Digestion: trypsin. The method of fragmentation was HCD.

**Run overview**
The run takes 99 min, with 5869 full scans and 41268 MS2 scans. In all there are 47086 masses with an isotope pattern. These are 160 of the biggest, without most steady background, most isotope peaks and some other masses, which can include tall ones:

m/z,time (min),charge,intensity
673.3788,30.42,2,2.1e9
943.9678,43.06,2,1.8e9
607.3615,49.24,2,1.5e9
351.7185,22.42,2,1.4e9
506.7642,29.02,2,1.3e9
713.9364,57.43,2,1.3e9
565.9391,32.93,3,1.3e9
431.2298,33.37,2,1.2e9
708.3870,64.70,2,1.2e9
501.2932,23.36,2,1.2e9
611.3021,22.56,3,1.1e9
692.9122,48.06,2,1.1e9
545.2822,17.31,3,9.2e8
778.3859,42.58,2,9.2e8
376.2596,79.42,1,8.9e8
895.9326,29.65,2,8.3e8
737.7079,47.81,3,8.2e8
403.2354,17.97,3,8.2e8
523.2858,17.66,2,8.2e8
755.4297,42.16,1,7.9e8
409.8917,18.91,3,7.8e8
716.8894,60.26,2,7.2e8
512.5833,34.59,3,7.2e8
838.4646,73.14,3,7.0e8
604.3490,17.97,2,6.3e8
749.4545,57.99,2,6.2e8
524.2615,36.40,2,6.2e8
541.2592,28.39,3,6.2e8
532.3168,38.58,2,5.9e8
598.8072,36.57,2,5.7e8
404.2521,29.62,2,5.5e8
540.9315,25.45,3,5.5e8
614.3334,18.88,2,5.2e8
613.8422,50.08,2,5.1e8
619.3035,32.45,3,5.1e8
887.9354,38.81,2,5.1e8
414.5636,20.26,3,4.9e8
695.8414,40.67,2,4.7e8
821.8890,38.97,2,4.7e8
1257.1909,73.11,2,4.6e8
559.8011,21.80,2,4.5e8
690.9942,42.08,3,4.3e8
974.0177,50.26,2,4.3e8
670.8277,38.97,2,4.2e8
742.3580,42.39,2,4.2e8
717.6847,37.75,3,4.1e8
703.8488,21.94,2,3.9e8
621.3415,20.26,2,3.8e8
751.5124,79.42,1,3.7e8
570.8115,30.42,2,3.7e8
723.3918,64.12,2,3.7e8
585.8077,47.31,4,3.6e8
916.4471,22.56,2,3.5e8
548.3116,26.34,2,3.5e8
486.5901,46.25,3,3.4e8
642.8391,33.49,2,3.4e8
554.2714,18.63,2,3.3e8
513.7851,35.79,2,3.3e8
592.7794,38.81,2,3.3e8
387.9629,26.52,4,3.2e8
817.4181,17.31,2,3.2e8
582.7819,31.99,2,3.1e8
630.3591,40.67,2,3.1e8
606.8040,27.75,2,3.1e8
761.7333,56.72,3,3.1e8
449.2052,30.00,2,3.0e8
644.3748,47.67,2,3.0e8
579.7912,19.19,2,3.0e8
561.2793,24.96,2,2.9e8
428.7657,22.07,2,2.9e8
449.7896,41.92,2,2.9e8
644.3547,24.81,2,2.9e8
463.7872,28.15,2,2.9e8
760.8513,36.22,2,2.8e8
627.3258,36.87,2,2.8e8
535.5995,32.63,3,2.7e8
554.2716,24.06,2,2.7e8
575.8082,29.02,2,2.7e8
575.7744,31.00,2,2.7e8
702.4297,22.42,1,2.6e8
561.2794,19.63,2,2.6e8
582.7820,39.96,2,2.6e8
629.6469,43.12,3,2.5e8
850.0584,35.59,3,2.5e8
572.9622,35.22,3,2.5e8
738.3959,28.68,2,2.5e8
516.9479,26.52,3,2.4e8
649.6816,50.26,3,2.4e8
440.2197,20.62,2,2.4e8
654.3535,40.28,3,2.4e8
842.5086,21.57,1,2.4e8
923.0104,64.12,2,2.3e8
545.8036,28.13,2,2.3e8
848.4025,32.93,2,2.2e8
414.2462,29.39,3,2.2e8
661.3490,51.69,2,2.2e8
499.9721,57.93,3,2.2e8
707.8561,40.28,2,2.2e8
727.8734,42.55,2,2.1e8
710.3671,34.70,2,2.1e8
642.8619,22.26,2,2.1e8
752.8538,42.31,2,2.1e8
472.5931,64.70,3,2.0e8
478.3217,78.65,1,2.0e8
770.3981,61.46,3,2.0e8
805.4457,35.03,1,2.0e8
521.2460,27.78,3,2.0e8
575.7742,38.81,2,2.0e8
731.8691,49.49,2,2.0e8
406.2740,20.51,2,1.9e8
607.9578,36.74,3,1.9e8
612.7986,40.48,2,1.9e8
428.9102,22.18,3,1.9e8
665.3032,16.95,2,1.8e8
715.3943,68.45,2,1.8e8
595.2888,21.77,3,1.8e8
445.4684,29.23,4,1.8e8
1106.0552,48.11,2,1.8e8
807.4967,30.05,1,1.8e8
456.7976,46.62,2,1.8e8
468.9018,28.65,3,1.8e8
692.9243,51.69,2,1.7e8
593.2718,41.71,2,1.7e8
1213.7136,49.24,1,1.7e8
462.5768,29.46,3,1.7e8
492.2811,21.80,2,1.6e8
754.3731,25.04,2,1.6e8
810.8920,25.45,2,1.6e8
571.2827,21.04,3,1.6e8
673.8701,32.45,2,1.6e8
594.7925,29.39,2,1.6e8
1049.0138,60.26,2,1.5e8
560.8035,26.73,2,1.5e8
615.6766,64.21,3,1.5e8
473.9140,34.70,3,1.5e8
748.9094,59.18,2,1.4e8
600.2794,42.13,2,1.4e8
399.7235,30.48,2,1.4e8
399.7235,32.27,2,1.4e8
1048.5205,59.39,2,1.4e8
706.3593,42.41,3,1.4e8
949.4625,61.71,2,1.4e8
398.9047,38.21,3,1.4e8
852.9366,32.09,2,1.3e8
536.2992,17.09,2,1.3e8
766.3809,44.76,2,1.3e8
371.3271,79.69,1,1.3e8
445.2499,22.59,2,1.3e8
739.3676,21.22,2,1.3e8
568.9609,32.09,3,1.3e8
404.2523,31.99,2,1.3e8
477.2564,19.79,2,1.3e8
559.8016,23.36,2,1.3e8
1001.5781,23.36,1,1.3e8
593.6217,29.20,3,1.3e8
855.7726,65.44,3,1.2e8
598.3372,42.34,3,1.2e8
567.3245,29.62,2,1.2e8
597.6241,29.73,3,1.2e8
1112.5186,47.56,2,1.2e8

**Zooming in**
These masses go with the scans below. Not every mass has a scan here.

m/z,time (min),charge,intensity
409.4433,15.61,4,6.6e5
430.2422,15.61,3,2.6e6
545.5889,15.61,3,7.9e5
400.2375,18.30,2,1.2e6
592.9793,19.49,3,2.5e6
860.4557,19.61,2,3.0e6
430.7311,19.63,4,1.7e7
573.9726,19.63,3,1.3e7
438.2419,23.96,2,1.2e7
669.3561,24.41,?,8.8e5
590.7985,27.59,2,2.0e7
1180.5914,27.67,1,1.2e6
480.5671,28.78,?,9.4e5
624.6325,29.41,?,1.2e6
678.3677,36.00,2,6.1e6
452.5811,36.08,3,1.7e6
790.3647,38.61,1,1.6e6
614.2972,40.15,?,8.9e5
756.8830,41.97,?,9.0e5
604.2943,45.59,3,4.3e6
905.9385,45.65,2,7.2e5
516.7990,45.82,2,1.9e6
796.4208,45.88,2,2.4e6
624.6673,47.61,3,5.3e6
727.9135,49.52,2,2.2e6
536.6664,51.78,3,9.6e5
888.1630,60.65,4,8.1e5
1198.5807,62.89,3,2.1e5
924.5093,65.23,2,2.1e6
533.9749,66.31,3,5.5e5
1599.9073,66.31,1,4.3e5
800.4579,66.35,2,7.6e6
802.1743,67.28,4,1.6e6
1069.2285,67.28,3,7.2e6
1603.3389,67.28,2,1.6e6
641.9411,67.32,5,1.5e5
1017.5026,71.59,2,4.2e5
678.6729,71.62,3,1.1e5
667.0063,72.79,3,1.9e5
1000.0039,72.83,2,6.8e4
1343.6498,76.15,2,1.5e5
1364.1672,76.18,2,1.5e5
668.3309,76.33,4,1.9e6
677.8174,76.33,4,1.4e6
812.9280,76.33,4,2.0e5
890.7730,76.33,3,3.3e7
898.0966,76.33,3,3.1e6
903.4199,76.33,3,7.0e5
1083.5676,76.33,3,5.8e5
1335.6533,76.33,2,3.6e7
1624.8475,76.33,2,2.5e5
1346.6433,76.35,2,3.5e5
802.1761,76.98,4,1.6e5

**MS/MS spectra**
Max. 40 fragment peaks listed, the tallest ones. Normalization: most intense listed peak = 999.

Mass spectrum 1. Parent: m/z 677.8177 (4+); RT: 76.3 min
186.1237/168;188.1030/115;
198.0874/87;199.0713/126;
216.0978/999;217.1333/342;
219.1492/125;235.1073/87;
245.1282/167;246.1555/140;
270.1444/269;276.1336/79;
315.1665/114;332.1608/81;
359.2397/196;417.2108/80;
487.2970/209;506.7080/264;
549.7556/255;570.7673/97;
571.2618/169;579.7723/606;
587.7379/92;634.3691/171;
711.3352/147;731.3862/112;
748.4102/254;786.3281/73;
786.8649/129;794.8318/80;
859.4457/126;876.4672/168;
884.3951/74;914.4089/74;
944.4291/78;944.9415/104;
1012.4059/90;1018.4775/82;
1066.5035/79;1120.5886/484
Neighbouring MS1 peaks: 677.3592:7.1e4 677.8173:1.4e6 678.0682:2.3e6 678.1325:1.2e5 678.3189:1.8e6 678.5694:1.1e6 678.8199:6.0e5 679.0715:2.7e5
What each peak is: y2 +AR 246.1555, y3 +L 359.2397, y4 +Q 487.2970, y5 +F 634.3691, y6 +N 748.4102, y7 +Q 876.4672, y9 +PF 1120.5886, y12(2+) +LWD(+37.95) 786.8649, y15(2+) +SLD 944.4291, y17(2+) +PF 1066.5035, b2 +TN 216.0978, b3 +V 315.1665, y6-17 731.3862, y7-17 859.4457, b2-18 198.0874, b2-17 199.0713, a2 188.1030, internal PF-28 217.1333, internal FS 235.1073, internal PF 245.1282, internal FQ 276.1336, internal PFS 332.1608
Ranking:
#1 TNVFDPFSLDLWDPFQNFQLAR and a calcium ion in place of two protons (+37.947 Da), position not fixed by the fragments	0.90

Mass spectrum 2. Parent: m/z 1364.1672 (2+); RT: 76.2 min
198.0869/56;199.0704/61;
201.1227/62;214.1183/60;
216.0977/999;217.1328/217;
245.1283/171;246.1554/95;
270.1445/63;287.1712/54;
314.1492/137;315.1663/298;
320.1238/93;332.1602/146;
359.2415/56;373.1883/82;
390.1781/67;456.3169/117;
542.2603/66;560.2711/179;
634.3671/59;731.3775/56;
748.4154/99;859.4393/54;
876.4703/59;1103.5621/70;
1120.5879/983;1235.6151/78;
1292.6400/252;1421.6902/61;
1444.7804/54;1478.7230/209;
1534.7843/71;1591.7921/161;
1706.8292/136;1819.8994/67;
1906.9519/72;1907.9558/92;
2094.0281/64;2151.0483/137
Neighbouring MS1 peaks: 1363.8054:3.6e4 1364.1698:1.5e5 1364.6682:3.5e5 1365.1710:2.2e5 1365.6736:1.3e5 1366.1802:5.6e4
Relative to scan 1, the neutral mass is about 19.08 Da heavier. The peaks in common include that scan's b2, b3, y2, y3, y5, y6, y7 and y9.
What each peak is: y2 +AR 246.1554, y3 +L 359.2415, y5 +FQ 634.3671, y6 +N 748.4154, y7 +Q 876.4703, y9 +PF 1120.5879, y10 +D(+57.02) 1292.6400, y11 +W 1478.7230, y12 +L 1591.7921, y13 +D 1706.8292, y14 +L 1819.8994, y15 +S 1906.9519, y17 +PF 2151.0483, b2 +TN 216.0977, b3 +V 315.1663, y6-17 731.3775, y7-17 859.4393, y9-17 1103.5621, b2-18 198.0869, b2-17 199.0704, a3 287.1712, internal SL 201.1227, internal NV 214.1183, internal PF-28 217.1328, internal PF 245.1283, internal PFS-18 314.1492, internal PFS 332.1602, internal PFQ 373.1883, internal FQN 390.1781, internal PFSLD 560.2711, y15+i 1907.9558
Ranking:
#1 TNVFDPFSLDLWD(+57.02)PFQNFQLAR	0.65
#2 TNVFDPFSLD(+57.02)LWDPFQNFQLAR	0.05
#3 other	0.30

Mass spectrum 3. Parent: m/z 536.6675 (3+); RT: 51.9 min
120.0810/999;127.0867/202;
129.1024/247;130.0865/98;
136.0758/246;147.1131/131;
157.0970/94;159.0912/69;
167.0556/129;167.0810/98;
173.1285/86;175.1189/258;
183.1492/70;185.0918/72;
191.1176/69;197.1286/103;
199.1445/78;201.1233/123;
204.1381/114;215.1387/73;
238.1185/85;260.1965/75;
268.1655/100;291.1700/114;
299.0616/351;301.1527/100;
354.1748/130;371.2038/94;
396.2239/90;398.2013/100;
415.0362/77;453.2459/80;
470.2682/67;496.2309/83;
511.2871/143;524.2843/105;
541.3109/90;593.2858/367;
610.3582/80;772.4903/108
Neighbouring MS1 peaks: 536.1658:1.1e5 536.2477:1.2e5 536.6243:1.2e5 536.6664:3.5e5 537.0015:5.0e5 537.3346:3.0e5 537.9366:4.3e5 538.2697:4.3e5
What each peak is: y1 +K 147.1131, y2 +I 260.1965, y8 772.4903, b3 +QAK(+43.01) 371.2038, b4 +V 470.2682, b5 +A 541.3109, y1-18 129.1024, y1-17 130.0865, b3-17 354.1748, b4-17 453.2459, b5-17 524.2843
Ranking:
#1 QAK(+43.01)VAVVPSAAALVIK	0.35
#2 other	0.65

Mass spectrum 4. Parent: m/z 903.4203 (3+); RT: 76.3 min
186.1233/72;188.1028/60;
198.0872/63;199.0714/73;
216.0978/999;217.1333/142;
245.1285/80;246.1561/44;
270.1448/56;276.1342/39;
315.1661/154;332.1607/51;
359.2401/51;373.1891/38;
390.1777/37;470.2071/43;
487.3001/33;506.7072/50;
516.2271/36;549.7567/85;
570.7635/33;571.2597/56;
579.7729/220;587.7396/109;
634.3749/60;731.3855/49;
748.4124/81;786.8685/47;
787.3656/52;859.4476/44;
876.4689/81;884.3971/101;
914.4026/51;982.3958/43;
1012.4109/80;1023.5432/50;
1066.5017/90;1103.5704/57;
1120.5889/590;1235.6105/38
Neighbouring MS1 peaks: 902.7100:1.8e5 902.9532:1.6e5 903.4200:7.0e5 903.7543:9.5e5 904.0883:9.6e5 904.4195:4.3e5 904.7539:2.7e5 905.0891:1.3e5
The same neutral mass as scan 1, at another charge and at about the same time. A modification may sit on another residue here, which would move the fragments between the two sites. The peaks in common include scan 1's b3, y2, y3, y4, y6, y7, y9 and y17(2+).
What each peak is: y2 +AR 246.1561, y3 +L 359.2401, y4 +Q 487.3001, y6 +NF 748.4124, y7 +Q 876.4689, y8 +F 1023.5432, y9 +P 1120.5889, y10 +D 1235.6105, y17(2+) 1066.5017, b2 +TN 216.0978, b3 +V 315.1661, y6-17 731.3855, y7-17 859.4476, y9-17 1103.5704, b2-18 198.0872, b2-17 199.0714, a2 188.1028, internal PF-28 217.1333, internal PF 245.1285, internal FQ 276.1342, internal PFS 332.1607, internal PFQ 373.1891, internal FQN 390.1777
Ranking:
#1 TNVFDPFSLDLWDPFQNFQLAR with a calcium ion in place of two protons (+37.947 Da); the site is not settled	0.90

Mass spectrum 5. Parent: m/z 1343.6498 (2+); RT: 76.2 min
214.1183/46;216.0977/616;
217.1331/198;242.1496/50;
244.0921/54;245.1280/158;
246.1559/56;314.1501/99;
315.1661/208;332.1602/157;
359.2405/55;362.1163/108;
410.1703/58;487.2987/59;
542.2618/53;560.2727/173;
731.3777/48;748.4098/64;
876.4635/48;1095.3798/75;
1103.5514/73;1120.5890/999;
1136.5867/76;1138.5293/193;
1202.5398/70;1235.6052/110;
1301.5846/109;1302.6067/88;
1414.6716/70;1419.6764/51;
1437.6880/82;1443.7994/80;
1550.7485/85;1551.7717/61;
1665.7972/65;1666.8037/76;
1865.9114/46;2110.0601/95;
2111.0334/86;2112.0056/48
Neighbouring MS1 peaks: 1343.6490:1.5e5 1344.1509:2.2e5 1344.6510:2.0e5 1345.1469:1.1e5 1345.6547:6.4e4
Relative to scan 4, the neutral mass is about 21.95 Da lighter. Shared peaks include that scan's b3, y2, y3, y4, y6, y7, y9 and y10.
What each peak is: y2 +AR 246.1559, y3 +L 359.2405, y4 +Q 487.2987, y6 +NF 748.4098, y7 +Q 876.4635, y9 +PF 1120.5890, y10 +D 1235.6052, y11 +W(+15.99) 1437.6880, y13 +DL 1665.7972, y15 +SL 1865.9114, b2 +TN 216.0977, b3 +V 315.1661, y6-17 731.3777, y9-17 1103.5514, y11-18 1419.6764, internal NV 214.1183, internal PF-28 217.1331, internal QL 242.1496, internal PF 245.1280, internal PFS-18 314.1501, internal PFS 332.1602, internal PFSLD 560.2727, y13+i 1666.8037
Ranking:
#1 TNVFDPFSLDLW(+15.99)DPFQNFQLAR	0.90

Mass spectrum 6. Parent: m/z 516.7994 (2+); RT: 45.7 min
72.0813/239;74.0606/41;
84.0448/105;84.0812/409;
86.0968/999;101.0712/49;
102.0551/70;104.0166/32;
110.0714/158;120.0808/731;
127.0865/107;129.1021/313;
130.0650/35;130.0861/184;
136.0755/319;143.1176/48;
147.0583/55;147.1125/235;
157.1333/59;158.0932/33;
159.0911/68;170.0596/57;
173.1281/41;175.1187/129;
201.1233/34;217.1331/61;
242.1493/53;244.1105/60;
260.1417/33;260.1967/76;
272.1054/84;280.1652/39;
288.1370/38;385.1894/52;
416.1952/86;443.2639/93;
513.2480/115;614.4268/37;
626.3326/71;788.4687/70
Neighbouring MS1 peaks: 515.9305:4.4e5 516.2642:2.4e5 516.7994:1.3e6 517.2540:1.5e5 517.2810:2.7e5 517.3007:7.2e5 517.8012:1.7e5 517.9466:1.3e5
What each peak is: y1 +K 147.1125, y2 +I 260.1967, y5 +IQI 614.4268, y6 +C(+71.04) 788.4687, y7(2+) +P 443.2639, y1-18 129.1021, y1-17 130.0861, a2 217.1331, internal IQ 242.1493, internal PC(+71.04)-28 244.1105, internal C(+71.04)I-28 260.1417, internal PC(+71.04) 272.1054, internal C(+71.04)I 288.1370, internal PC(+71.04)I 385.1894, internal C(+71.04)IQ 416.1952, internal PC(+71.04)IQ 513.2480, internal PC(+71.04)IQI 626.3326, Imm-Q-17 84.0448, Imm-K-17 84.0812, Imm-L/I 86.0968, Imm-Q 101.0712, Imm-F 120.0808
Ranking:
#1 FPC(+71.04)IQIIK	0.90

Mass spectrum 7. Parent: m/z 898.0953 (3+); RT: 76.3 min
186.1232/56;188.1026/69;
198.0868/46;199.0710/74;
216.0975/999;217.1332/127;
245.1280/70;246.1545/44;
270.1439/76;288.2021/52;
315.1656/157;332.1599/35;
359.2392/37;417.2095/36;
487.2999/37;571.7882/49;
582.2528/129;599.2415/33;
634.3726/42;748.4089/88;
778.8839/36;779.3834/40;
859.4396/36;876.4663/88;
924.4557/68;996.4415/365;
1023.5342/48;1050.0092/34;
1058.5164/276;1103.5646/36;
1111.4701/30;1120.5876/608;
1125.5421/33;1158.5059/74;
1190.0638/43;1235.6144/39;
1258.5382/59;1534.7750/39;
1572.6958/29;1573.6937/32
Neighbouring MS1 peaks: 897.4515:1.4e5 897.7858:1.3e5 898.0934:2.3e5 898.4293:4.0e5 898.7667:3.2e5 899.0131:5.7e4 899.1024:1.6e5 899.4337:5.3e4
Against scan 5, this peptide measures about 5.98 Da heavier. Recurring here: that scan's b3, y2, y3, y4, y6, y7, y9 and y10.
What each peak is: y2 +AR 246.1545, y3 +L 359.2392, y4 +Q 487.2999, y6 +NF 748.4089, y7 +Q 876.4663, y8 +F 1023.5342, y9 +P 1120.5876, y10 +D 1235.6144, y12 +LW 1534.7750, y17(2+) 1058.5164, b2 +TN 216.0975, b3 +V 315.1656, b10 1158.5059, b13 +LWD 1572.6958, y7-17 859.4396, y9-17 1103.5646, y17-17(2+) 1050.0092, b2-18 198.0868, b2-17 199.0710, a2 188.1026, internal PF-28 217.1332, internal PF 245.1280, internal PFS 332.1599, internal PFSLD(+21.98) 582.2528, b13+i 1573.6937
Ranking:
#1 TNVFDPFSLDLWDPFQNFQLAR and a sodium ion in place of a proton (+21.982 Da), position not fixed by the fragments	0.90

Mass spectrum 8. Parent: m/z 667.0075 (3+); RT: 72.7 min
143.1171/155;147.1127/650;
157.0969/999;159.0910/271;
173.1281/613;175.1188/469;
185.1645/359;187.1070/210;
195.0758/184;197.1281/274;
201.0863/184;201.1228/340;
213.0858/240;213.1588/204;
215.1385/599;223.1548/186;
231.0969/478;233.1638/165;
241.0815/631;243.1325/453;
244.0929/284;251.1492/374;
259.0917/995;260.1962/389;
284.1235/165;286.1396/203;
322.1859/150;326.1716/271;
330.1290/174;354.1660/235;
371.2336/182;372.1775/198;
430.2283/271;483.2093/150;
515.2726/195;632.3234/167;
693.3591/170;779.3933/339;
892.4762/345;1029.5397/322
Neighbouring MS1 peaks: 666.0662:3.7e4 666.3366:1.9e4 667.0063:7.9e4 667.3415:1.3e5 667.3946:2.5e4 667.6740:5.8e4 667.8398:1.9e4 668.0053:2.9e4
What each peak is: y1 +K 147.1127, y2 +L 260.1962, y5 +ENE 632.3234, y6 +F 779.3933, y7 +L 892.4762, y8 +H 1029.5397, y8(2+) 515.2726, b2 +GV 157.0969, b3 +E 286.1396, internal ALH 322.1859, internal EEA 330.1290, internal EEI-18 354.1660, internal EEI 372.1775
Ranking:
#1 GVEEIEEALHLFENELK	0.99

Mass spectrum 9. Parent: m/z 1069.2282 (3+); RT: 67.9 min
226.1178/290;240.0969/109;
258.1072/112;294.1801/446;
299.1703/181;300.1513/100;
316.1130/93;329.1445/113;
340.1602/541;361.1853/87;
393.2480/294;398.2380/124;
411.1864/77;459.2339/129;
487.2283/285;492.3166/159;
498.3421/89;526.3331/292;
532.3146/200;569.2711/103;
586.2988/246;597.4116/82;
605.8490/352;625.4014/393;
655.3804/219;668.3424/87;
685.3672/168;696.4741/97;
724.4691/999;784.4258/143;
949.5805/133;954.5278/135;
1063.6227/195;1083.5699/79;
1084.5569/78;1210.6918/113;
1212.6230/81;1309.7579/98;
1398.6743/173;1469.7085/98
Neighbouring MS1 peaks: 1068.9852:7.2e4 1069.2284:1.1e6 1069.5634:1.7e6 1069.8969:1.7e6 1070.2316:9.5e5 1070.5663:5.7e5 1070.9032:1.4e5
What each peak is: y2 +FK 294.1801, y3 +V 393.2480, y4 +V 492.3166, y5 +Y 655.3804, y6 +E 784.4258, y8 +GL 954.5278, y9 +E 1083.5699, y12 +GEE 1398.6743, y13 +A 1469.7085, b5 526.3331, b6 +V 625.4014, b7 +V 724.4691, b9 +PQ 949.5805, b10 +N 1063.6227, b10(2+) 532.3146, b11 +F 1210.6918, b11(2+) 605.8490, b12 +V 1309.7579, a5 498.3421, a7 696.4741, internal PQ 226.1178, internal EQ-18 240.0969, internal EQ 258.1072, internal GQL 299.1703, internal GEE 316.1130, internal AEQ 329.1445, internal PQN 340.1602, internal NFV 361.1853, internal GQLV 398.2380, internal PQNF 487.2283, internal PQNFV 586.2988, internal PQNFVV 685.3672
Ranking:
#1 KGQLVVVPQNFVVAEQAGEEEGLEYVVFK	0.99

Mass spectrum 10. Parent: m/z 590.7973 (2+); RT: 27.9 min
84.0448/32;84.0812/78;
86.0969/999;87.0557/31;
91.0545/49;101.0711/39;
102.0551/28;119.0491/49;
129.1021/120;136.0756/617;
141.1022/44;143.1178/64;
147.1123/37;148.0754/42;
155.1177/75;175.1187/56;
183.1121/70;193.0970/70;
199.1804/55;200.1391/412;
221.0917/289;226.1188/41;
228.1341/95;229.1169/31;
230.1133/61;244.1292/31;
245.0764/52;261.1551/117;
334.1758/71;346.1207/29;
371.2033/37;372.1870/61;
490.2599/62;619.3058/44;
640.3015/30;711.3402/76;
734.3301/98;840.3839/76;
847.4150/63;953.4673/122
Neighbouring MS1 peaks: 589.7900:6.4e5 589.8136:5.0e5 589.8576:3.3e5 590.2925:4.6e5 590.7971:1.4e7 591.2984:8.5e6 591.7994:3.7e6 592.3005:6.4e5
What each peak is: y1 +K 147.1123, y2 +N 261.1551, y4 +TQ 490.2599, y5 +E 619.3058, y6 +D 734.3301, y7 +L 847.4150, b2 +YG 221.0917, b3 +L 334.1758, y1-18 129.1021, y2-17 244.1292, y3-18 371.2033, y3-17 372.1870, a2 193.0970, internal LD 229.1169, internal TQ 230.1133, internal DE 245.0764, Imm-E-18 84.0448, Imm-K-17 84.0812, Imm-L/I 86.0969, Imm-N 87.0557, Imm-Q 101.0711, Imm-E 102.0551, Imm-Y 136.0756
Ranking:
#1 YGLLDETQNK	0.99

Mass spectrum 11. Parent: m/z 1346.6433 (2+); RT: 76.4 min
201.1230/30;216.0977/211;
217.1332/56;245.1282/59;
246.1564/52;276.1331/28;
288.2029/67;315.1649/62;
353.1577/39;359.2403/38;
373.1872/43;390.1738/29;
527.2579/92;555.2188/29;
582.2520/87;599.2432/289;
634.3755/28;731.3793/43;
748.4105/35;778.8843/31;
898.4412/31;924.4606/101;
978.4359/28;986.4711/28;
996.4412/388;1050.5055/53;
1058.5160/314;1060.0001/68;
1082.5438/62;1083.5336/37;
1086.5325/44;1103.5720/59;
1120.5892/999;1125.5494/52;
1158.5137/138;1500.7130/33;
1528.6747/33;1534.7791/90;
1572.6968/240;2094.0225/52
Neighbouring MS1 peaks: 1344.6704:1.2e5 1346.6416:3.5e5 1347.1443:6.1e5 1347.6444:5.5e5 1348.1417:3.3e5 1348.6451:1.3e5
What each peak is: y2 +AR 246.1564, y3 +L 359.2403, y6 +NFQ 748.4105, y9 +PFQ 1120.5892, y12 +LWD 1534.7791, b2 +TN 216.0977, b3 +V 315.1649, b5 +FD(+21.98) 599.2432, b10 1158.5137, b13 +LWD 1572.6968, y6-17 731.3793, y9-17 1103.5720, internal SL 201.1230, internal PF-28 217.1332, internal PF 245.1282, internal FQ 276.1331, internal PFQ 373.1872, internal FQN 390.1738
Ranking:
#1 TNVFDPFSLDLWDPFQNFQLAR + a sodium ion in place of a proton (+21.982 Da) (site open)	0.40
#2 other	0.60

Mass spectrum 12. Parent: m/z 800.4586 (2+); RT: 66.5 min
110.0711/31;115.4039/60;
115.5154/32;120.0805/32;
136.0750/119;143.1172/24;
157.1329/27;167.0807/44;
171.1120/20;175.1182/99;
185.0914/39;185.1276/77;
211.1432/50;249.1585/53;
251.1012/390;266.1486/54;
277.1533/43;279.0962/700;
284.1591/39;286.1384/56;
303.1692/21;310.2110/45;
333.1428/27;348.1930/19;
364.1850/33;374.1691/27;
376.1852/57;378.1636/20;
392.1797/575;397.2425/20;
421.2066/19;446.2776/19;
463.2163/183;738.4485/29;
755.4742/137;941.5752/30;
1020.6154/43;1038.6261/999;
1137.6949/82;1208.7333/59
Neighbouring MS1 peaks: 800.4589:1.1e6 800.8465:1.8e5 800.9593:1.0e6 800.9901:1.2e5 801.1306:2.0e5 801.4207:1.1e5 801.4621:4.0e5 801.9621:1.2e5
What each peak is: y1 +R 175.1182, y7 755.4742, y9 +SV 941.5752, y10 +P 1038.6261, y11 +V 1137.6949, y12 +A 1208.7333, b2 +DY 279.0962, b3 +L 392.1797, b4 +A 463.2163, y7-17 738.4485, y10-18 1020.6154, b3-18 374.1691, a2 251.1012, a3 364.1850, internal AV-28 143.1172, internal LA-28 157.1329, internal PS-18 167.0807, internal AV 171.1120, internal PS 185.0914, internal LA 185.1276, internal PL 211.1432, internal YL-28 249.1585, internal VPS-18 266.1486, internal YL 277.1533, internal VPS 284.1591, internal VPL 310.2110, internal YLA 348.1930, internal SVPL 397.2425, Imm-Y 136.0750
Ranking:
#1 DYLAVPSVPLVSLAR	0.99

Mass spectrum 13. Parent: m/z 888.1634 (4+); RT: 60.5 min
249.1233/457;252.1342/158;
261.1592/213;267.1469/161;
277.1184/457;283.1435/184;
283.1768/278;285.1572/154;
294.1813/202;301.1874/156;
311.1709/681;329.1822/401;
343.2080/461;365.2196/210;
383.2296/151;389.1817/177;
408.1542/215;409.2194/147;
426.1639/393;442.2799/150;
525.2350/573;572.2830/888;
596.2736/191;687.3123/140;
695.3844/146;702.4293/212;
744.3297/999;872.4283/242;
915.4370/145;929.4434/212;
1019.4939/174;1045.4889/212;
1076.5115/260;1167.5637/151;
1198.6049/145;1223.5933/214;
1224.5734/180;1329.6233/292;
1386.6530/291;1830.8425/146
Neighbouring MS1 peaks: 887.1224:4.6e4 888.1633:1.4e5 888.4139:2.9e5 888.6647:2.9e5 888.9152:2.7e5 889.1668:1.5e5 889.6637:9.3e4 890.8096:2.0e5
What each peak is: y3 +YAR 409.2194, y4 +Y 572.2830, y5 +D 687.3123, y6 +G 744.3297, y7 +K 872.4283, y8 +F 1019.4939, y10 +YF 1329.6233, b3 +NTI 329.1822, b3-18 311.1709, a3 301.1874
Ranking:
#1 NTIFESGTDAAFASHK(+100.02)TNEVYFFKGDYYAR	0.30
#2 other	0.70

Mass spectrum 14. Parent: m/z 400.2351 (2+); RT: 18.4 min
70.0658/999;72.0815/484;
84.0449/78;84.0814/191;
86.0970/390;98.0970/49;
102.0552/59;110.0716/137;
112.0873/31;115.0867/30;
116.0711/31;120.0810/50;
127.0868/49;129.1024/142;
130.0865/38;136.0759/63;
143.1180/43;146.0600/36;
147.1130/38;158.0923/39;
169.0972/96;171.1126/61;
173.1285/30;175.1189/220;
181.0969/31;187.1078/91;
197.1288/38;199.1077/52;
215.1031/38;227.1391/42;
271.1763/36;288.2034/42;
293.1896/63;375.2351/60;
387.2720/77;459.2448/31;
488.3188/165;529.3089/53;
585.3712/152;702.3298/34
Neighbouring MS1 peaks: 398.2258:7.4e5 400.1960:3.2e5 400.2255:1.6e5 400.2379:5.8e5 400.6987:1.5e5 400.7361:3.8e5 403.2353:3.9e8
What each peak is: y1 +R 175.1189, y2 +I 288.2034, y4 +SI 488.3188, y5 +P 585.3712, y5(2+) 293.1896, b2 +VD 215.1031, y1-17 158.0923, y2-17 271.1763, a2 187.1078, Imm-P 70.0658, Imm-V 72.0815, Imm-L/I 86.0970, Imm-R-17 112.0873
Ranking:
#1 VDPSIIR	0.25
#2 VDPTVIR	0.15
#3 VDPTVLR	0.15
#4 other	0.45

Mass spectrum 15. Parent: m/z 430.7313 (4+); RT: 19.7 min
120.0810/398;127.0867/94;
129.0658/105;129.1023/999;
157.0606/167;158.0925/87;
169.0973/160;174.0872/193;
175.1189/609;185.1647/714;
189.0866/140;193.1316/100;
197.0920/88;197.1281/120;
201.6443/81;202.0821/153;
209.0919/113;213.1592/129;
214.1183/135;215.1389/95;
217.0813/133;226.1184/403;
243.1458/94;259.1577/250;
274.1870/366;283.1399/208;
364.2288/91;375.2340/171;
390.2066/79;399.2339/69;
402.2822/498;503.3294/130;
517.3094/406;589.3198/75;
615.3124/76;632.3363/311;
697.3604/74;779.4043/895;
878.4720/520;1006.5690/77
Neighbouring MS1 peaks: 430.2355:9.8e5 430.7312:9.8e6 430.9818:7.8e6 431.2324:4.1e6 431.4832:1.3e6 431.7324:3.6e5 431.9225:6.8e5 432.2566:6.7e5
What each peak is: y1 +R 175.1189, y2 +V 274.1870, y3 +K 402.2822, y3(2+) 201.6443, y4 +D 517.3094, y4(2+) 259.1577, y5 +D 632.3363, y6 +F 779.4043, y6(2+) 390.2066, y7 +V 878.4720, y8 +K 1006.5690, y10(2+) +GN 589.3198, y12(2+) +SE 697.3604, b2 +IV 213.1592, y1-17 158.0925, y3-17(2+) 193.1316, y5-17 615.3124, a2 185.1647, internal NS-28 174.0872, internal SE-28 189.0866, internal NS 202.0821, internal VN 214.1183, internal SE 217.0813, internal NK 243.1458, internal GNKV 399.2339, Imm-F 120.0810
Ranking:
#1 IVNSEGNKVFDDKVR	0.99

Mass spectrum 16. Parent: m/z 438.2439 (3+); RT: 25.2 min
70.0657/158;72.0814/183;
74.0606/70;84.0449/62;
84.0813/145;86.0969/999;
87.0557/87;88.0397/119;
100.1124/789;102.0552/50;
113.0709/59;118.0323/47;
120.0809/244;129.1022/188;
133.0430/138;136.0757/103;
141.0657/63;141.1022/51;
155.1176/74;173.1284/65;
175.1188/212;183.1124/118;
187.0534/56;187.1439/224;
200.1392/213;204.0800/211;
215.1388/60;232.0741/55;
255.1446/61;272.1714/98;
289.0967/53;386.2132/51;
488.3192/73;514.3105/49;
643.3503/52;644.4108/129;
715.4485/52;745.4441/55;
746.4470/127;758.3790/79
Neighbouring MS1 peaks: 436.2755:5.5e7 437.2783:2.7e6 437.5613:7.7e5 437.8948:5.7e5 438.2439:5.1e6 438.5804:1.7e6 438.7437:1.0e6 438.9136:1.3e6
What each peak is: y1 +R 175.1188, y2 +P 272.1714, y3 +N 386.2132, y4 +K 514.3105, y5 +E 643.3503, y6 +D 758.3790, y2-17 255.1446, a1 87.0557, a2 200.1392, Imm-P 70.0657, Imm-T 74.0606, Imm-E-18 84.0449, Imm-K-17 84.0813, Imm-L/I 86.0969, Imm-D 88.0397, Imm-E 102.0552
Ranking:
#1 NLLTLDEKNPR	0.99
Probably co-isolated: C(+57.02)AGVSLIR, 2+, precursor 438.24. Ions: b2 232.0741, b3 289.0967, y4 488.3192, y6 644.4108, y7 715.4485

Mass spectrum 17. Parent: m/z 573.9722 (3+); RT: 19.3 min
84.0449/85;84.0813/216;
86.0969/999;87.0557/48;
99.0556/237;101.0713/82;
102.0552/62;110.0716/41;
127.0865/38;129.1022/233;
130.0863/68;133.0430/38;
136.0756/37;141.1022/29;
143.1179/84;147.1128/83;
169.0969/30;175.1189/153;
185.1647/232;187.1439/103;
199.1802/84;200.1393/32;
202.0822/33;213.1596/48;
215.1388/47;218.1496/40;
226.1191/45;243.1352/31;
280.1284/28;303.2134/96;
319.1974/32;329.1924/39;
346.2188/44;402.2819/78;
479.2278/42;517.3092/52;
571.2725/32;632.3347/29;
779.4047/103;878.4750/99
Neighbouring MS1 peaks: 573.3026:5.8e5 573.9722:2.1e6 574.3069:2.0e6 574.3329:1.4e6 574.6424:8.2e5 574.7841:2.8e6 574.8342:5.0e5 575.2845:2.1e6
The same neutral mass as scan 15, at another charge and at about the same time. Shared peaks include that scan's b2, y1, y3, y4, y5, y6 and y7.
What each peak is: y1 +R 175.1189, y3 +KV 402.2819, y4 +D 517.3092, y5 +D 632.3347, y6 +F 779.4047, y7 +V 878.4750, b2 +IV 213.1596, a2 185.1647, internal NS 202.0822, Imm-E-18 84.0449, Imm-K-17 84.0813, Imm-L/I 86.0969, Imm-N 87.0557, Imm-E 102.0552
Ranking:
#1 IVNSEGNKVFDDKVR	0.99

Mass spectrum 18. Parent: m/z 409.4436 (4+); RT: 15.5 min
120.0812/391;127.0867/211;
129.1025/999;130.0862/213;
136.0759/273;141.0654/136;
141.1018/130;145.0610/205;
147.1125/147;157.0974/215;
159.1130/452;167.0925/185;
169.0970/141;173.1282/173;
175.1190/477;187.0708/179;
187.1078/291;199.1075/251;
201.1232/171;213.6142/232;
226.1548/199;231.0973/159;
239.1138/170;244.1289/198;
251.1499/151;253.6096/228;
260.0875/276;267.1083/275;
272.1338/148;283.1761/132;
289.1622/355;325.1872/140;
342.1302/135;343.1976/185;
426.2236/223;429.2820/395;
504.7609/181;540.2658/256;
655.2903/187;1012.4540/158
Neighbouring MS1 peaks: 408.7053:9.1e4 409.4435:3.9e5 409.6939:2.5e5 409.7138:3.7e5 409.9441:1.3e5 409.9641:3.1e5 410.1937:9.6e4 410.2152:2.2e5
What each peak is: y1 +R 175.1190, y2 +N 289.1622, y3 +H 426.2236, y3(2+) 213.6142, y4 +N 540.2658, y5 +D 655.2903, y8 +EEV 1012.4540, b2 +LS 201.1232, y2-17 272.1338, a2 173.1282, internal SGD 260.0875
Ranking:
#1 LSGDIHEEVDNHNR	0.99

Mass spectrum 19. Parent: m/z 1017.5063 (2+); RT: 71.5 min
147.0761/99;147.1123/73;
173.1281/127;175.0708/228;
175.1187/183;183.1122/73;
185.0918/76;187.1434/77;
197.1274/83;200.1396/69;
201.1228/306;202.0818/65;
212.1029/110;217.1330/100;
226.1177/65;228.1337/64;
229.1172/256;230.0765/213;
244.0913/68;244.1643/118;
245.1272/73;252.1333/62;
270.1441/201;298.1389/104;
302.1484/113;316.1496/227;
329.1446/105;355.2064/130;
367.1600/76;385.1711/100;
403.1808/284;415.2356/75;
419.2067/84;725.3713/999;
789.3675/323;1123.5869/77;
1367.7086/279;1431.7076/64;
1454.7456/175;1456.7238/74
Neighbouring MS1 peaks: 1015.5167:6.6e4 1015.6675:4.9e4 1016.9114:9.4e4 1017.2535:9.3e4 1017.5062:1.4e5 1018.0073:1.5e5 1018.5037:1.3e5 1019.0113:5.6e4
What each peak is: y1 +R 175.1187, y3 +PM(+15.99) 419.2067, y6 +PWS 789.3675, y12 1431.7076, b2 +SS 175.0708, b4 +ID 403.1808, y3-64 355.2064, y6-64 725.3713, y10-64 1123.5869, y12-64 1367.7086, y13-64 1454.7456, b3-18 270.1441, b4-18 385.1711, a2 147.0761, internal SID-18 298.1389, internal PFG 302.1484, internal SID 316.1496, internal PFGL 415.2356
Ranking:
#1 SSIDISPFGLLDPWSPM(+15.99)R	0.90

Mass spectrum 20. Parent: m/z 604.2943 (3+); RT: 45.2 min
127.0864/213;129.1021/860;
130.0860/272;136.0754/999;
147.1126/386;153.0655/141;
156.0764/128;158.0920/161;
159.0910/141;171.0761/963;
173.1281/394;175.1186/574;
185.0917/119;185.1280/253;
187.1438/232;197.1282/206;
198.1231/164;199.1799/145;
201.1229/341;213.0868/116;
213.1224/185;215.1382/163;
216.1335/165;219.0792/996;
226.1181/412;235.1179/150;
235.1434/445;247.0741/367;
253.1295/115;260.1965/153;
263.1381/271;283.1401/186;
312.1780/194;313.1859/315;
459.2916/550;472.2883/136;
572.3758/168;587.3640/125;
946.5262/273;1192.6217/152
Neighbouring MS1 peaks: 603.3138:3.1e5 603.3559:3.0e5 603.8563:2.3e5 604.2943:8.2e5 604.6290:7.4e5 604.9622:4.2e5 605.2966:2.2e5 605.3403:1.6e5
What each peak is: y1 +K 147.1126, y4 +PSK 459.2916, y5 +L 572.3758, y11 1192.6217, b2 +DM 247.0741, y1-18 129.1021, y1-17 130.0860, a2 219.0792, internal PQG 283.1401, internal PSK 313.1859
Ranking:
#1 DMFPQGFETADLPSKK	0.90

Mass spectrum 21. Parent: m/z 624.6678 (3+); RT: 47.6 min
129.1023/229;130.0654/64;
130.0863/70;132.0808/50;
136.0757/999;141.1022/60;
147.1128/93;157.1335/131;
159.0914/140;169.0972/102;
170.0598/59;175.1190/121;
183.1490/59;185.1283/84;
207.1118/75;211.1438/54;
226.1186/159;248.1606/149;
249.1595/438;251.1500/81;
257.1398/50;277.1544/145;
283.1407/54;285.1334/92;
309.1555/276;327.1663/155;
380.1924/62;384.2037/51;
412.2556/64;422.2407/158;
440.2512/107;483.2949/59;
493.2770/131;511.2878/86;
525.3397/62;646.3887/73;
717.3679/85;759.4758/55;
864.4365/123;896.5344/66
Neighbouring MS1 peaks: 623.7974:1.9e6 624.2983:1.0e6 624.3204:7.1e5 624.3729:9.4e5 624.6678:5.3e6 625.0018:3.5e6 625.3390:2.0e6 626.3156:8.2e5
What each peak is: none made
Ranking: no peptide assigned

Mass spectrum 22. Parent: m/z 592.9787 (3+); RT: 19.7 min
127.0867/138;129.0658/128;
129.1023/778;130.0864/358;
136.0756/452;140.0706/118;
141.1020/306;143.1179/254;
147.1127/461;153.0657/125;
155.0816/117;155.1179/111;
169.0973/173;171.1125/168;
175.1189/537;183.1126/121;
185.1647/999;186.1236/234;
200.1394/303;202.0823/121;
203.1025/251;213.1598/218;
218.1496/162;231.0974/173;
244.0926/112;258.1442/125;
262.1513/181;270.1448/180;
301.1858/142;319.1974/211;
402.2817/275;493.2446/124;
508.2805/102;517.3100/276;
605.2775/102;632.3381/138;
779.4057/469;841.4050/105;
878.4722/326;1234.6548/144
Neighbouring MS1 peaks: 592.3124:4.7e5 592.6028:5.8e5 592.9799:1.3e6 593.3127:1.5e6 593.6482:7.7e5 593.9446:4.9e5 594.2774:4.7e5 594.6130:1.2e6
Relative to scan 15, this peptide measures about 57.02 Da heavier. Recurring here: that scan's b2, y1, y3, y4, y5, y6 and y7.
What each peak is: y1 +R 175.1189, y3 +KV 402.2817, y4 +D 517.3100, y5 +D 632.3381, y6 +F 779.4057, y7 +V 878.4722, y10 +GNK(+57.02) 1234.6548, b2 +IV 213.1598, a2 185.1647
Ranking:
#1 IVNSEGNK(+57.02)VFDDKVR	0.70
#2 other	0.30

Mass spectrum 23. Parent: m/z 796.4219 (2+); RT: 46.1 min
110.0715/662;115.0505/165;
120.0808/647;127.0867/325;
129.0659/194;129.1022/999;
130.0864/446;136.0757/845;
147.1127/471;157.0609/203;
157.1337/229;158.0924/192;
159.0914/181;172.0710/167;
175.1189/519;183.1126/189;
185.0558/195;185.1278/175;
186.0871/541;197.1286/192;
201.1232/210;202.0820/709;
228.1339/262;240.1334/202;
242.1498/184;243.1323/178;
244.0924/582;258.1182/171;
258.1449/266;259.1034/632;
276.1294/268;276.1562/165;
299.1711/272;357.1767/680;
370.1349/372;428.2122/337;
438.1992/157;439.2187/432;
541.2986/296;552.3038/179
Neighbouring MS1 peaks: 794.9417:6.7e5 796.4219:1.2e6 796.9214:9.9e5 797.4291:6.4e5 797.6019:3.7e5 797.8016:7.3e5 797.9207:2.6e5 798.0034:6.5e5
What each peak is: y1 +K 147.1127, y2 +E 276.1562, y3 +Y 439.2187, y4 +I 552.3038, b2 +SN 202.0820, b3 +G 259.1034, y1-18 129.1022, y1-17 130.0864, y2-18 258.1449, b2-17 185.0558, b4-17 370.1349, internal GQI 299.1711, internal INE 357.1767, internal AINE 428.2122, Imm-Y 136.0757
Ranking:
#1 SNGQILAINEIYEK	0.90

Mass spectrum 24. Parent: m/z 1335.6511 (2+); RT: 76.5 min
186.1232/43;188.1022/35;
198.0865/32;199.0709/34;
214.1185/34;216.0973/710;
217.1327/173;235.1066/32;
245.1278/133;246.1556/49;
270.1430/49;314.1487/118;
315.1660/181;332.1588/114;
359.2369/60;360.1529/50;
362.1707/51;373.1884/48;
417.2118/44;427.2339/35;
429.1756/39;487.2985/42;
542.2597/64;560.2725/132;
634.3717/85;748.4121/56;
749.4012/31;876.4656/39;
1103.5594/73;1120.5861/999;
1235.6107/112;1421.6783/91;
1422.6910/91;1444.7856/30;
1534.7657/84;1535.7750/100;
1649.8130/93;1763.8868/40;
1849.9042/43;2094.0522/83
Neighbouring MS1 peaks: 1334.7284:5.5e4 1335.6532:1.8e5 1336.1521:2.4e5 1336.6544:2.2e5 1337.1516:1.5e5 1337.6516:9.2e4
Compared with scan 5, this peptide measures about 16.00 Da lighter. Recurring here: scan 5's b3, y2, y3, y4, y6, y7, y9 and y10. Shifted by that mass: that scan's y11 to 1421.6783, y13 to 1649.8130, y15 to 1849.9042.
What each peak is: y2 +AR 246.1556, y3 +L 359.2369, y4 +Q 487.2985, y5 +F 634.3717, y6 +N 748.4121, y7 +Q 876.4656, y9 +PF 1120.5861, y10 +D 1235.6107, y11 +W 1421.6783, y12 +L 1534.7657, y13 +D 1649.8130, y15 +SL 1849.9042, y17 +PF 2094.0522, b2 +TN 216.0973, b3 +V 315.1660, y9-17 1103.5594, b2-18 198.0865, b2-17 199.0709, a2 188.1022, internal NV-28 186.1232, internal NV 214.1185, internal PF-28 217.1327, internal FS 235.1066, internal PF 245.1278, internal PFS-18 314.1487, internal PFS 332.1588, internal FDP 360.1529, internal VFD 362.1707, internal PFQ 373.1884, internal PFSLD 560.2725, y11+i 1422.6910, y12+i 1535.7750
Ranking:
#1 TNVFDPFSLDLWDPFQNFQLAR	0.99

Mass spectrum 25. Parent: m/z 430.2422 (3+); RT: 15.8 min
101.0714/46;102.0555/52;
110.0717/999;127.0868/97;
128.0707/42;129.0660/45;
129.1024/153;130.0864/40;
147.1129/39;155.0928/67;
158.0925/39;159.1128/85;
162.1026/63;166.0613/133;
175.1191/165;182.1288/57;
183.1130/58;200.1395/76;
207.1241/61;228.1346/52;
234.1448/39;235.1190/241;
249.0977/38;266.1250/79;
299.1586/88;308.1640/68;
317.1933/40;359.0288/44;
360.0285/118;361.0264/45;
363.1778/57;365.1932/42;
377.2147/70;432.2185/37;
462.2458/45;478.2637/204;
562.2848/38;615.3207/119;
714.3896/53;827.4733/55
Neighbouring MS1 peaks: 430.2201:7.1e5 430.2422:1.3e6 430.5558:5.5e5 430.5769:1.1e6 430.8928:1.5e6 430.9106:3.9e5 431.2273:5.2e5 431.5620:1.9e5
What each peak is: y1 +R 175.1191, y3 +TT 377.2147, y4 +T 478.2637, y5 +H 615.3207, y5(2+) 308.1640, y6 +V 714.3896, y7 +L 827.4733, b2 +PH 235.1190, b3 +Q 363.1778, b4 +V 462.2458, y1-17 158.0925, y5-18(2+) 299.1586, a2 207.1241, internal QV-28 200.1395, internal QV 228.1346, internal HQ 266.1250, internal HQV 365.1932, Imm-Q 101.0714, Imm-H 110.0717
Ranking:
#1 PHQVLVHTTTR	0.99

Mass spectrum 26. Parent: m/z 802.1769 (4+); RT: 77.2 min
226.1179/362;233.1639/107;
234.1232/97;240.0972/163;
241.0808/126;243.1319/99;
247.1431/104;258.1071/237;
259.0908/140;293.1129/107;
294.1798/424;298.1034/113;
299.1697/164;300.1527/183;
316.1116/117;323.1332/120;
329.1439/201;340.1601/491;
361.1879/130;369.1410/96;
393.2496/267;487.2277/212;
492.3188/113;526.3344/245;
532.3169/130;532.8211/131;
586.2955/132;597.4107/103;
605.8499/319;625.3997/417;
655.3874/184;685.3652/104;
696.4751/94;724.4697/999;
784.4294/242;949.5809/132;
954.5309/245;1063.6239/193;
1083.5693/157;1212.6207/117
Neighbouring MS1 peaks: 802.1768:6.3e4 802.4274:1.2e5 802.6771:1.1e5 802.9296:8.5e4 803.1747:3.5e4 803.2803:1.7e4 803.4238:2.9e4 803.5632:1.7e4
The same neutral mass as scan 9, in a different charge state, but 9 min later. Recurring here: scan 9's b11(2+), y2, y3, y4, y5, y6, y8 and y9.
What each peak is: y2 +FK 294.1798, y3 +V 393.2496, y4 +V 492.3188, y5 +Y 655.3874, y6 +E 784.4294, y8 +GL 954.5309, y9 +E 1083.5693, y10 +E 1212.6207, b5 526.3344, b6 +V 625.3997, b7 +V 724.4697, b9 +PQ 949.5809, b10 +N 1063.6239, b10(2+) 532.3169, b11(2+) +F 605.8499, a6 597.4107, a7 696.4751, internal PQ 226.1179, internal EQ-18 240.0972, internal EE-18 241.0808, internal LE 243.1319, internal FV 247.1431, internal EQ 258.1071, internal EE 259.0908, internal EY 293.1129, internal GEE-18 298.1034, internal GQL 299.1697, internal VAE 300.1527, internal GEE 316.1116, internal AEQ 329.1439, internal PQN 340.1601, internal NFV 361.1879, internal PQNF 487.2277, internal PQNFV 586.2955, internal PQNFVV 685.3652, b10(2+)+i 532.8211
Ranking:
#1 KGQLVVVPQNFVVAEQAGEEEGLEYVVFK	0.99

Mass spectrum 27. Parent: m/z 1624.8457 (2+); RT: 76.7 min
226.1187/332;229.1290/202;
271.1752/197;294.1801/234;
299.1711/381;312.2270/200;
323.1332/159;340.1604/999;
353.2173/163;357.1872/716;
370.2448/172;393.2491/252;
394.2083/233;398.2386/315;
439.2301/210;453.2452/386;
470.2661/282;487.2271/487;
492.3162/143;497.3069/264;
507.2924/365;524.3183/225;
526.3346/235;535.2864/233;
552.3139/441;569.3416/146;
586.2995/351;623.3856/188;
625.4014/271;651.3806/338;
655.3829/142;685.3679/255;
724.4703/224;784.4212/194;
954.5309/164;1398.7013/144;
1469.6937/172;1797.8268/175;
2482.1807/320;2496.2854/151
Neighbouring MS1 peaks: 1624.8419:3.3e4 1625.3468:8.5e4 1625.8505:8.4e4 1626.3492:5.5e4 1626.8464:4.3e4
Against scan 26, this peptide measures about 43.00 Da heavier. Shared peaks include that scan's y2, y3, y4, y5, y6 and y8. Shifted by that mass: that scan's b5 to 569.3416.
What each peak is: y2 +FK 294.1801, y3 +V 393.2491, y4 +V 492.3162, y5 +Y 655.3829, y6 +E 784.4212, y8 +GL 954.5309, y12 1398.7013, y13 +A 1469.6937, y16 +AEQ 1797.8268, y22 2482.1807, b2 +K(+43.01)G 229.1290, b3 +Q 357.1872, b4 +L 470.2661, b5 +V 569.3416, b3-17 340.1604, b4-17 453.2452, b5-17 552.3139, b6-17 651.3806, internal PQ 226.1187, internal GQL 299.1711, internal LVV 312.2270, internal GQLV 398.2386, internal VPQN 439.2301, internal PQNF 487.2271, internal PQNFV 586.2995, internal PQNFVV 685.3679
Ranking:
#1 K(+43.01)GQLVVVPQNFVVAEQAGEEEGLEYVVFK	0.90

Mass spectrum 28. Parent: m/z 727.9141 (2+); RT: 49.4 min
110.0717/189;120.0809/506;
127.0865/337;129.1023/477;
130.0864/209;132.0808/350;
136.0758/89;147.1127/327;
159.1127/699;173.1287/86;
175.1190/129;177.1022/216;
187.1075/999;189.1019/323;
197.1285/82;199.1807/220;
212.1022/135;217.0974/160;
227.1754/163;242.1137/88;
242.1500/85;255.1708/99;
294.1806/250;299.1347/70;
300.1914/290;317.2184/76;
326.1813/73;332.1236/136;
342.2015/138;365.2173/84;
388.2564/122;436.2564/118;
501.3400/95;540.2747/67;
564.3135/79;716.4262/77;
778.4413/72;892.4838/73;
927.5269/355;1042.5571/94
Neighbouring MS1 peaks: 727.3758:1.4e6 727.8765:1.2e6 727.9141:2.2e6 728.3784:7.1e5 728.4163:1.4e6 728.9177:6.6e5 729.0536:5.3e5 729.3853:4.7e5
What each peak is: y1 +K 147.1127, y3 +GL 317.2184, y4 +A 388.2564, y5 +L 501.3400, y8 +SGA 716.4262, y10 +PN 927.5269, y11 +D 1042.5571, b2 +SV 187.1075, b3 +L 300.1914, y1-18 129.1023, y1-17 130.0864, a2 159.1127, internal LL-28 199.1807, internal PN 212.1022, internal LL 227.1754, internal GAL 242.1500, internal PNS 299.1347, internal LLD 342.2015, internal PNSGAL 540.2747
Ranking:
#1 SVLLDPNSGALAGLK	0.99

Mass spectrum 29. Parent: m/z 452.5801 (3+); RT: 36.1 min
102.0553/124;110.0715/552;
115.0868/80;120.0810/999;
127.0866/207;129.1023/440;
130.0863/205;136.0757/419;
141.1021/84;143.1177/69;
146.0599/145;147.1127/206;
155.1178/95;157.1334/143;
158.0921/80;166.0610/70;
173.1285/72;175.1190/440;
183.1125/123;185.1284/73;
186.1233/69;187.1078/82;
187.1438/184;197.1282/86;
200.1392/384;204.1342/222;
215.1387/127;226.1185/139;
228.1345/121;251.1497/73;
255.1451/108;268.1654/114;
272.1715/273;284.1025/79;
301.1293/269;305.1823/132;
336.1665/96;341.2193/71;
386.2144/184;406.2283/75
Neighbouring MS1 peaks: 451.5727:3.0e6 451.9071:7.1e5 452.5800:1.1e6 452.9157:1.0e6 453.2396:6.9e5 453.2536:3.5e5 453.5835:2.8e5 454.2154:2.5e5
Against scan 16, this peptide measures about 43.01 Da heavier. Shared peaks include scan 16's y1, y2 and y3.
What each peak is: y1 +R 175.1190, y2 +P 272.1715, y3 +N 386.2144, b2 +NL 228.1345, b3 +L 341.2193, y1-17 158.0921, y2-17 255.1451, a2 200.1392, Imm-E 102.0553
Ranking:
#1 NLLTLDEK(+43.01)NPR	0.90

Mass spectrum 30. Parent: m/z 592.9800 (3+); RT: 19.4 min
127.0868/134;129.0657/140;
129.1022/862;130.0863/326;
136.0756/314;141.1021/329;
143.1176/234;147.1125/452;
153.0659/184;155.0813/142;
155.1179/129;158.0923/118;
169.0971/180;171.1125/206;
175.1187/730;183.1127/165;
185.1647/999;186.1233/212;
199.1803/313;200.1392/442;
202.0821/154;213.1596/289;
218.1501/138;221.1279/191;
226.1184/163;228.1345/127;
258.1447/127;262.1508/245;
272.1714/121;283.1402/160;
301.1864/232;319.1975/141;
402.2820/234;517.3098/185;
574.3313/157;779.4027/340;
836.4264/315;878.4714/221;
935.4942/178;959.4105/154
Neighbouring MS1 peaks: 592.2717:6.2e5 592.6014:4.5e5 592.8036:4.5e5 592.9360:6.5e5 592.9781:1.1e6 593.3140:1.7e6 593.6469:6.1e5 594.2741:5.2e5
What each peak is: none made
Ranking: none found

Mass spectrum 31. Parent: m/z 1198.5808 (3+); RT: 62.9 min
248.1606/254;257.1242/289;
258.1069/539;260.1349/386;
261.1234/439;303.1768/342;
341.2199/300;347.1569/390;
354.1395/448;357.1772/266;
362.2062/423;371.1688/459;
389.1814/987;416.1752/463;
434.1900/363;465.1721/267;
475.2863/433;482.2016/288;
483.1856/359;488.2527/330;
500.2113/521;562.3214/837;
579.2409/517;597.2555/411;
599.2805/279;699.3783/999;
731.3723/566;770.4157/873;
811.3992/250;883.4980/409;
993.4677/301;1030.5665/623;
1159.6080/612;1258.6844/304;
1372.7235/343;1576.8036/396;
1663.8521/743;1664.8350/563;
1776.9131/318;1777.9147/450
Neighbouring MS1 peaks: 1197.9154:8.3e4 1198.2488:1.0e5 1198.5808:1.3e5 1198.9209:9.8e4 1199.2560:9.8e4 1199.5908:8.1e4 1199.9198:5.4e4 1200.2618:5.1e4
What each peak is: y2 +TK 248.1606, y3 +N 362.2062, y4 +L 475.2863, y5 +S 562.3214, y6 +H 699.3783, y7 +A 770.4157, y8 +L 883.4980, y9 +F 1030.5665, y10 +E 1159.6080, y11 +V 1258.6844, y12 +N 1372.7235, y14 +GF 1576.8036, y15 +S 1663.8521, y16 +L 1776.9131, b4 371.1688, b5 +E 500.2113, b6 +V 599.2805, b4-17 354.1395, b5-18 482.2016, b5-17 483.1856, internal QQ 257.1242, internal QE 258.1069, internal QEV 357.1772, y16+i 1777.9147
Ranking:
#1 GGQQEVESEEQKEGNSVLSGFNVEFLAHSLNTK isolated at M+2	0.98

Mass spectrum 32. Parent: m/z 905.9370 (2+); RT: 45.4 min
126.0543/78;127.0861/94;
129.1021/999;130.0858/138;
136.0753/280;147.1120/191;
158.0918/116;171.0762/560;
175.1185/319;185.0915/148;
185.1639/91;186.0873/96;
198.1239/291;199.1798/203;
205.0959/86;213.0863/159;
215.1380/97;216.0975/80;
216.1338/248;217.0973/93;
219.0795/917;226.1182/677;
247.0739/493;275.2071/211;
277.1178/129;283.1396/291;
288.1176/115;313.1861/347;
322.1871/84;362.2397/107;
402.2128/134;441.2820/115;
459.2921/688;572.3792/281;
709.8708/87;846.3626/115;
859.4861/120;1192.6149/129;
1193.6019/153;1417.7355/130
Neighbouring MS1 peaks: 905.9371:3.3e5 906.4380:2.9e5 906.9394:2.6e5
The same neutral mass as scan 20, at another charge and at about the same time. Recurring here: that scan's b2, y1, y4, y5 and y11.
What each peak is: y1 +K 147.1120, y2 +K 275.2071, y3 +S 362.2397, y4 +P 459.2921, y5 +L 572.3792, y8 +TAD 859.4861, y11 +GFE 1192.6149, y13 +PQ 1417.7355, b2 +DM 247.0739, y1-18 129.1021, y1-17 130.0858, y4-18 441.2820, a2 219.0795, internal PQG 283.1396, internal TAD 288.1176, internal PSK 313.1861
Ranking:
#1 DMFPQGFETADLPSKK	0.99

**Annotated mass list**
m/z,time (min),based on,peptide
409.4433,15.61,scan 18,LSGDIHEEVDNHNR
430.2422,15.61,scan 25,PHQVLVHTTTR
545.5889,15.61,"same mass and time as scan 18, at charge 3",LSGDIHEEVDNHNR
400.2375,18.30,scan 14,VDPSIIR (only a guess)
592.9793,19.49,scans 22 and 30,IVNSEGNK(+57.02)VFDDKVR (uncertain)
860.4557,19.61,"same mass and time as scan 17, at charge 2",IVNSEGNKVFDDKVR
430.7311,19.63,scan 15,IVNSEGNKVFDDKVR
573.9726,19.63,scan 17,IVNSEGNKVFDDKVR
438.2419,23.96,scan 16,NLLTLDEKNPR
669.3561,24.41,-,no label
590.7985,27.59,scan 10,YGLLDETQNK
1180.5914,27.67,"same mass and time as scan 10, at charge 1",YGLLDETQNK
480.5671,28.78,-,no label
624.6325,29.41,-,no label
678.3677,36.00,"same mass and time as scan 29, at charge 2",NLLTLDEK(+43.01)NPR
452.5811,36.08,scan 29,NLLTLDEK(+43.01)NPR
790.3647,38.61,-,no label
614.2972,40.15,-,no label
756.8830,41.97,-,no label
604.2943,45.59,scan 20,DMFPQGFETADLPSKK
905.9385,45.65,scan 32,DMFPQGFETADLPSKK
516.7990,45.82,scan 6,FPC(+71.04)IQIIK
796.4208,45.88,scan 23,SNGQILAINEIYEK
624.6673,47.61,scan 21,no label
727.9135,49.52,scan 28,SVLLDPNSGALAGLK
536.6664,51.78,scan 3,QAK(+43.01)VAVVPSAAALVIK (only a guess)
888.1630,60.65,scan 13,NTIFESGTDAAFASHK(+100.02)TNEVYFFKGDYYAR (only a guess)
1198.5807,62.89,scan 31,GGQQEVESEEQKEGNSVLSGFNVEFLAHSLNTK isolated at M+2
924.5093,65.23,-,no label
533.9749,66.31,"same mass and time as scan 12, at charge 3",DYLAVPSVPLVSLAR
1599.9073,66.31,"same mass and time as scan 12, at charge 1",DYLAVPSVPLVSLAR
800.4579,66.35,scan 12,DYLAVPSVPLVSLAR
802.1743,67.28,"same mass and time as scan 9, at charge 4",KGQLVVVPQNFVVAEQAGEEEGLEYVVFK
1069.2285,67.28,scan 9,KGQLVVVPQNFVVAEQAGEEEGLEYVVFK
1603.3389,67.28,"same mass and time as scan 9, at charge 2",KGQLVVVPQNFVVAEQAGEEEGLEYVVFK
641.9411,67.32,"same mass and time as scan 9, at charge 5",KGQLVVVPQNFVVAEQAGEEEGLEYVVFK
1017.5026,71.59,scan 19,SSIDISPFGLLDPWSPM(+15.99)R
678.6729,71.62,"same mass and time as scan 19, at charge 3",SSIDISPFGLLDPWSPM(+15.99)R
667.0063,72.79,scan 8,GVEEIEEALHLFENELK
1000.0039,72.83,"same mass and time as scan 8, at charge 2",GVEEIEEALHLFENELK
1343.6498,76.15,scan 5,TNVFDPFSLDLW(+15.99)DPFQNFQLAR
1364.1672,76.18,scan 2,TNVFDPFSLDLWD(+57.02)PFQNFQLAR (uncertain)
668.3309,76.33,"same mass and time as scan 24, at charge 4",TNVFDPFSLDLWDPFQNFQLAR
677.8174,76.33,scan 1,"TNVFDPFSLDLWDPFQNFQLAR plus a calcium ion in place of two protons (+37.947 Da), site not determined"
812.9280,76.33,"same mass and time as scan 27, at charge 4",K(+43.01)GQLVVVPQNFVVAEQAGEEEGLEYVVFK
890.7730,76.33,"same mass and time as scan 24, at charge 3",TNVFDPFSLDLWDPFQNFQLAR
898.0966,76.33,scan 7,"TNVFDPFSLDLWDPFQNFQLAR, carrying a sodium ion in place of a proton (+21.982 Da) at an undetermined site"
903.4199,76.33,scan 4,"TNVFDPFSLDLWDPFQNFQLAR and a calcium ion in place of two protons (+37.947 Da), position not fixed by the fragments"
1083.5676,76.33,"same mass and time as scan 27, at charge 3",K(+43.01)GQLVVVPQNFVVAEQAGEEEGLEYVVFK
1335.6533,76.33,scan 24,TNVFDPFSLDLWDPFQNFQLAR
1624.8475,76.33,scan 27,K(+43.01)GQLVVVPQNFVVAEQAGEEEGLEYVVFK
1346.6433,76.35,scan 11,"TNVFDPFSLDLWDPFQNFQLAR, carrying a sodium ion in place of a proton (+21.982 Da) at an undetermined site (only a guess)"
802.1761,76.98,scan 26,KGQLVVVPQNFVVAEQAGEEEGLEYVVFK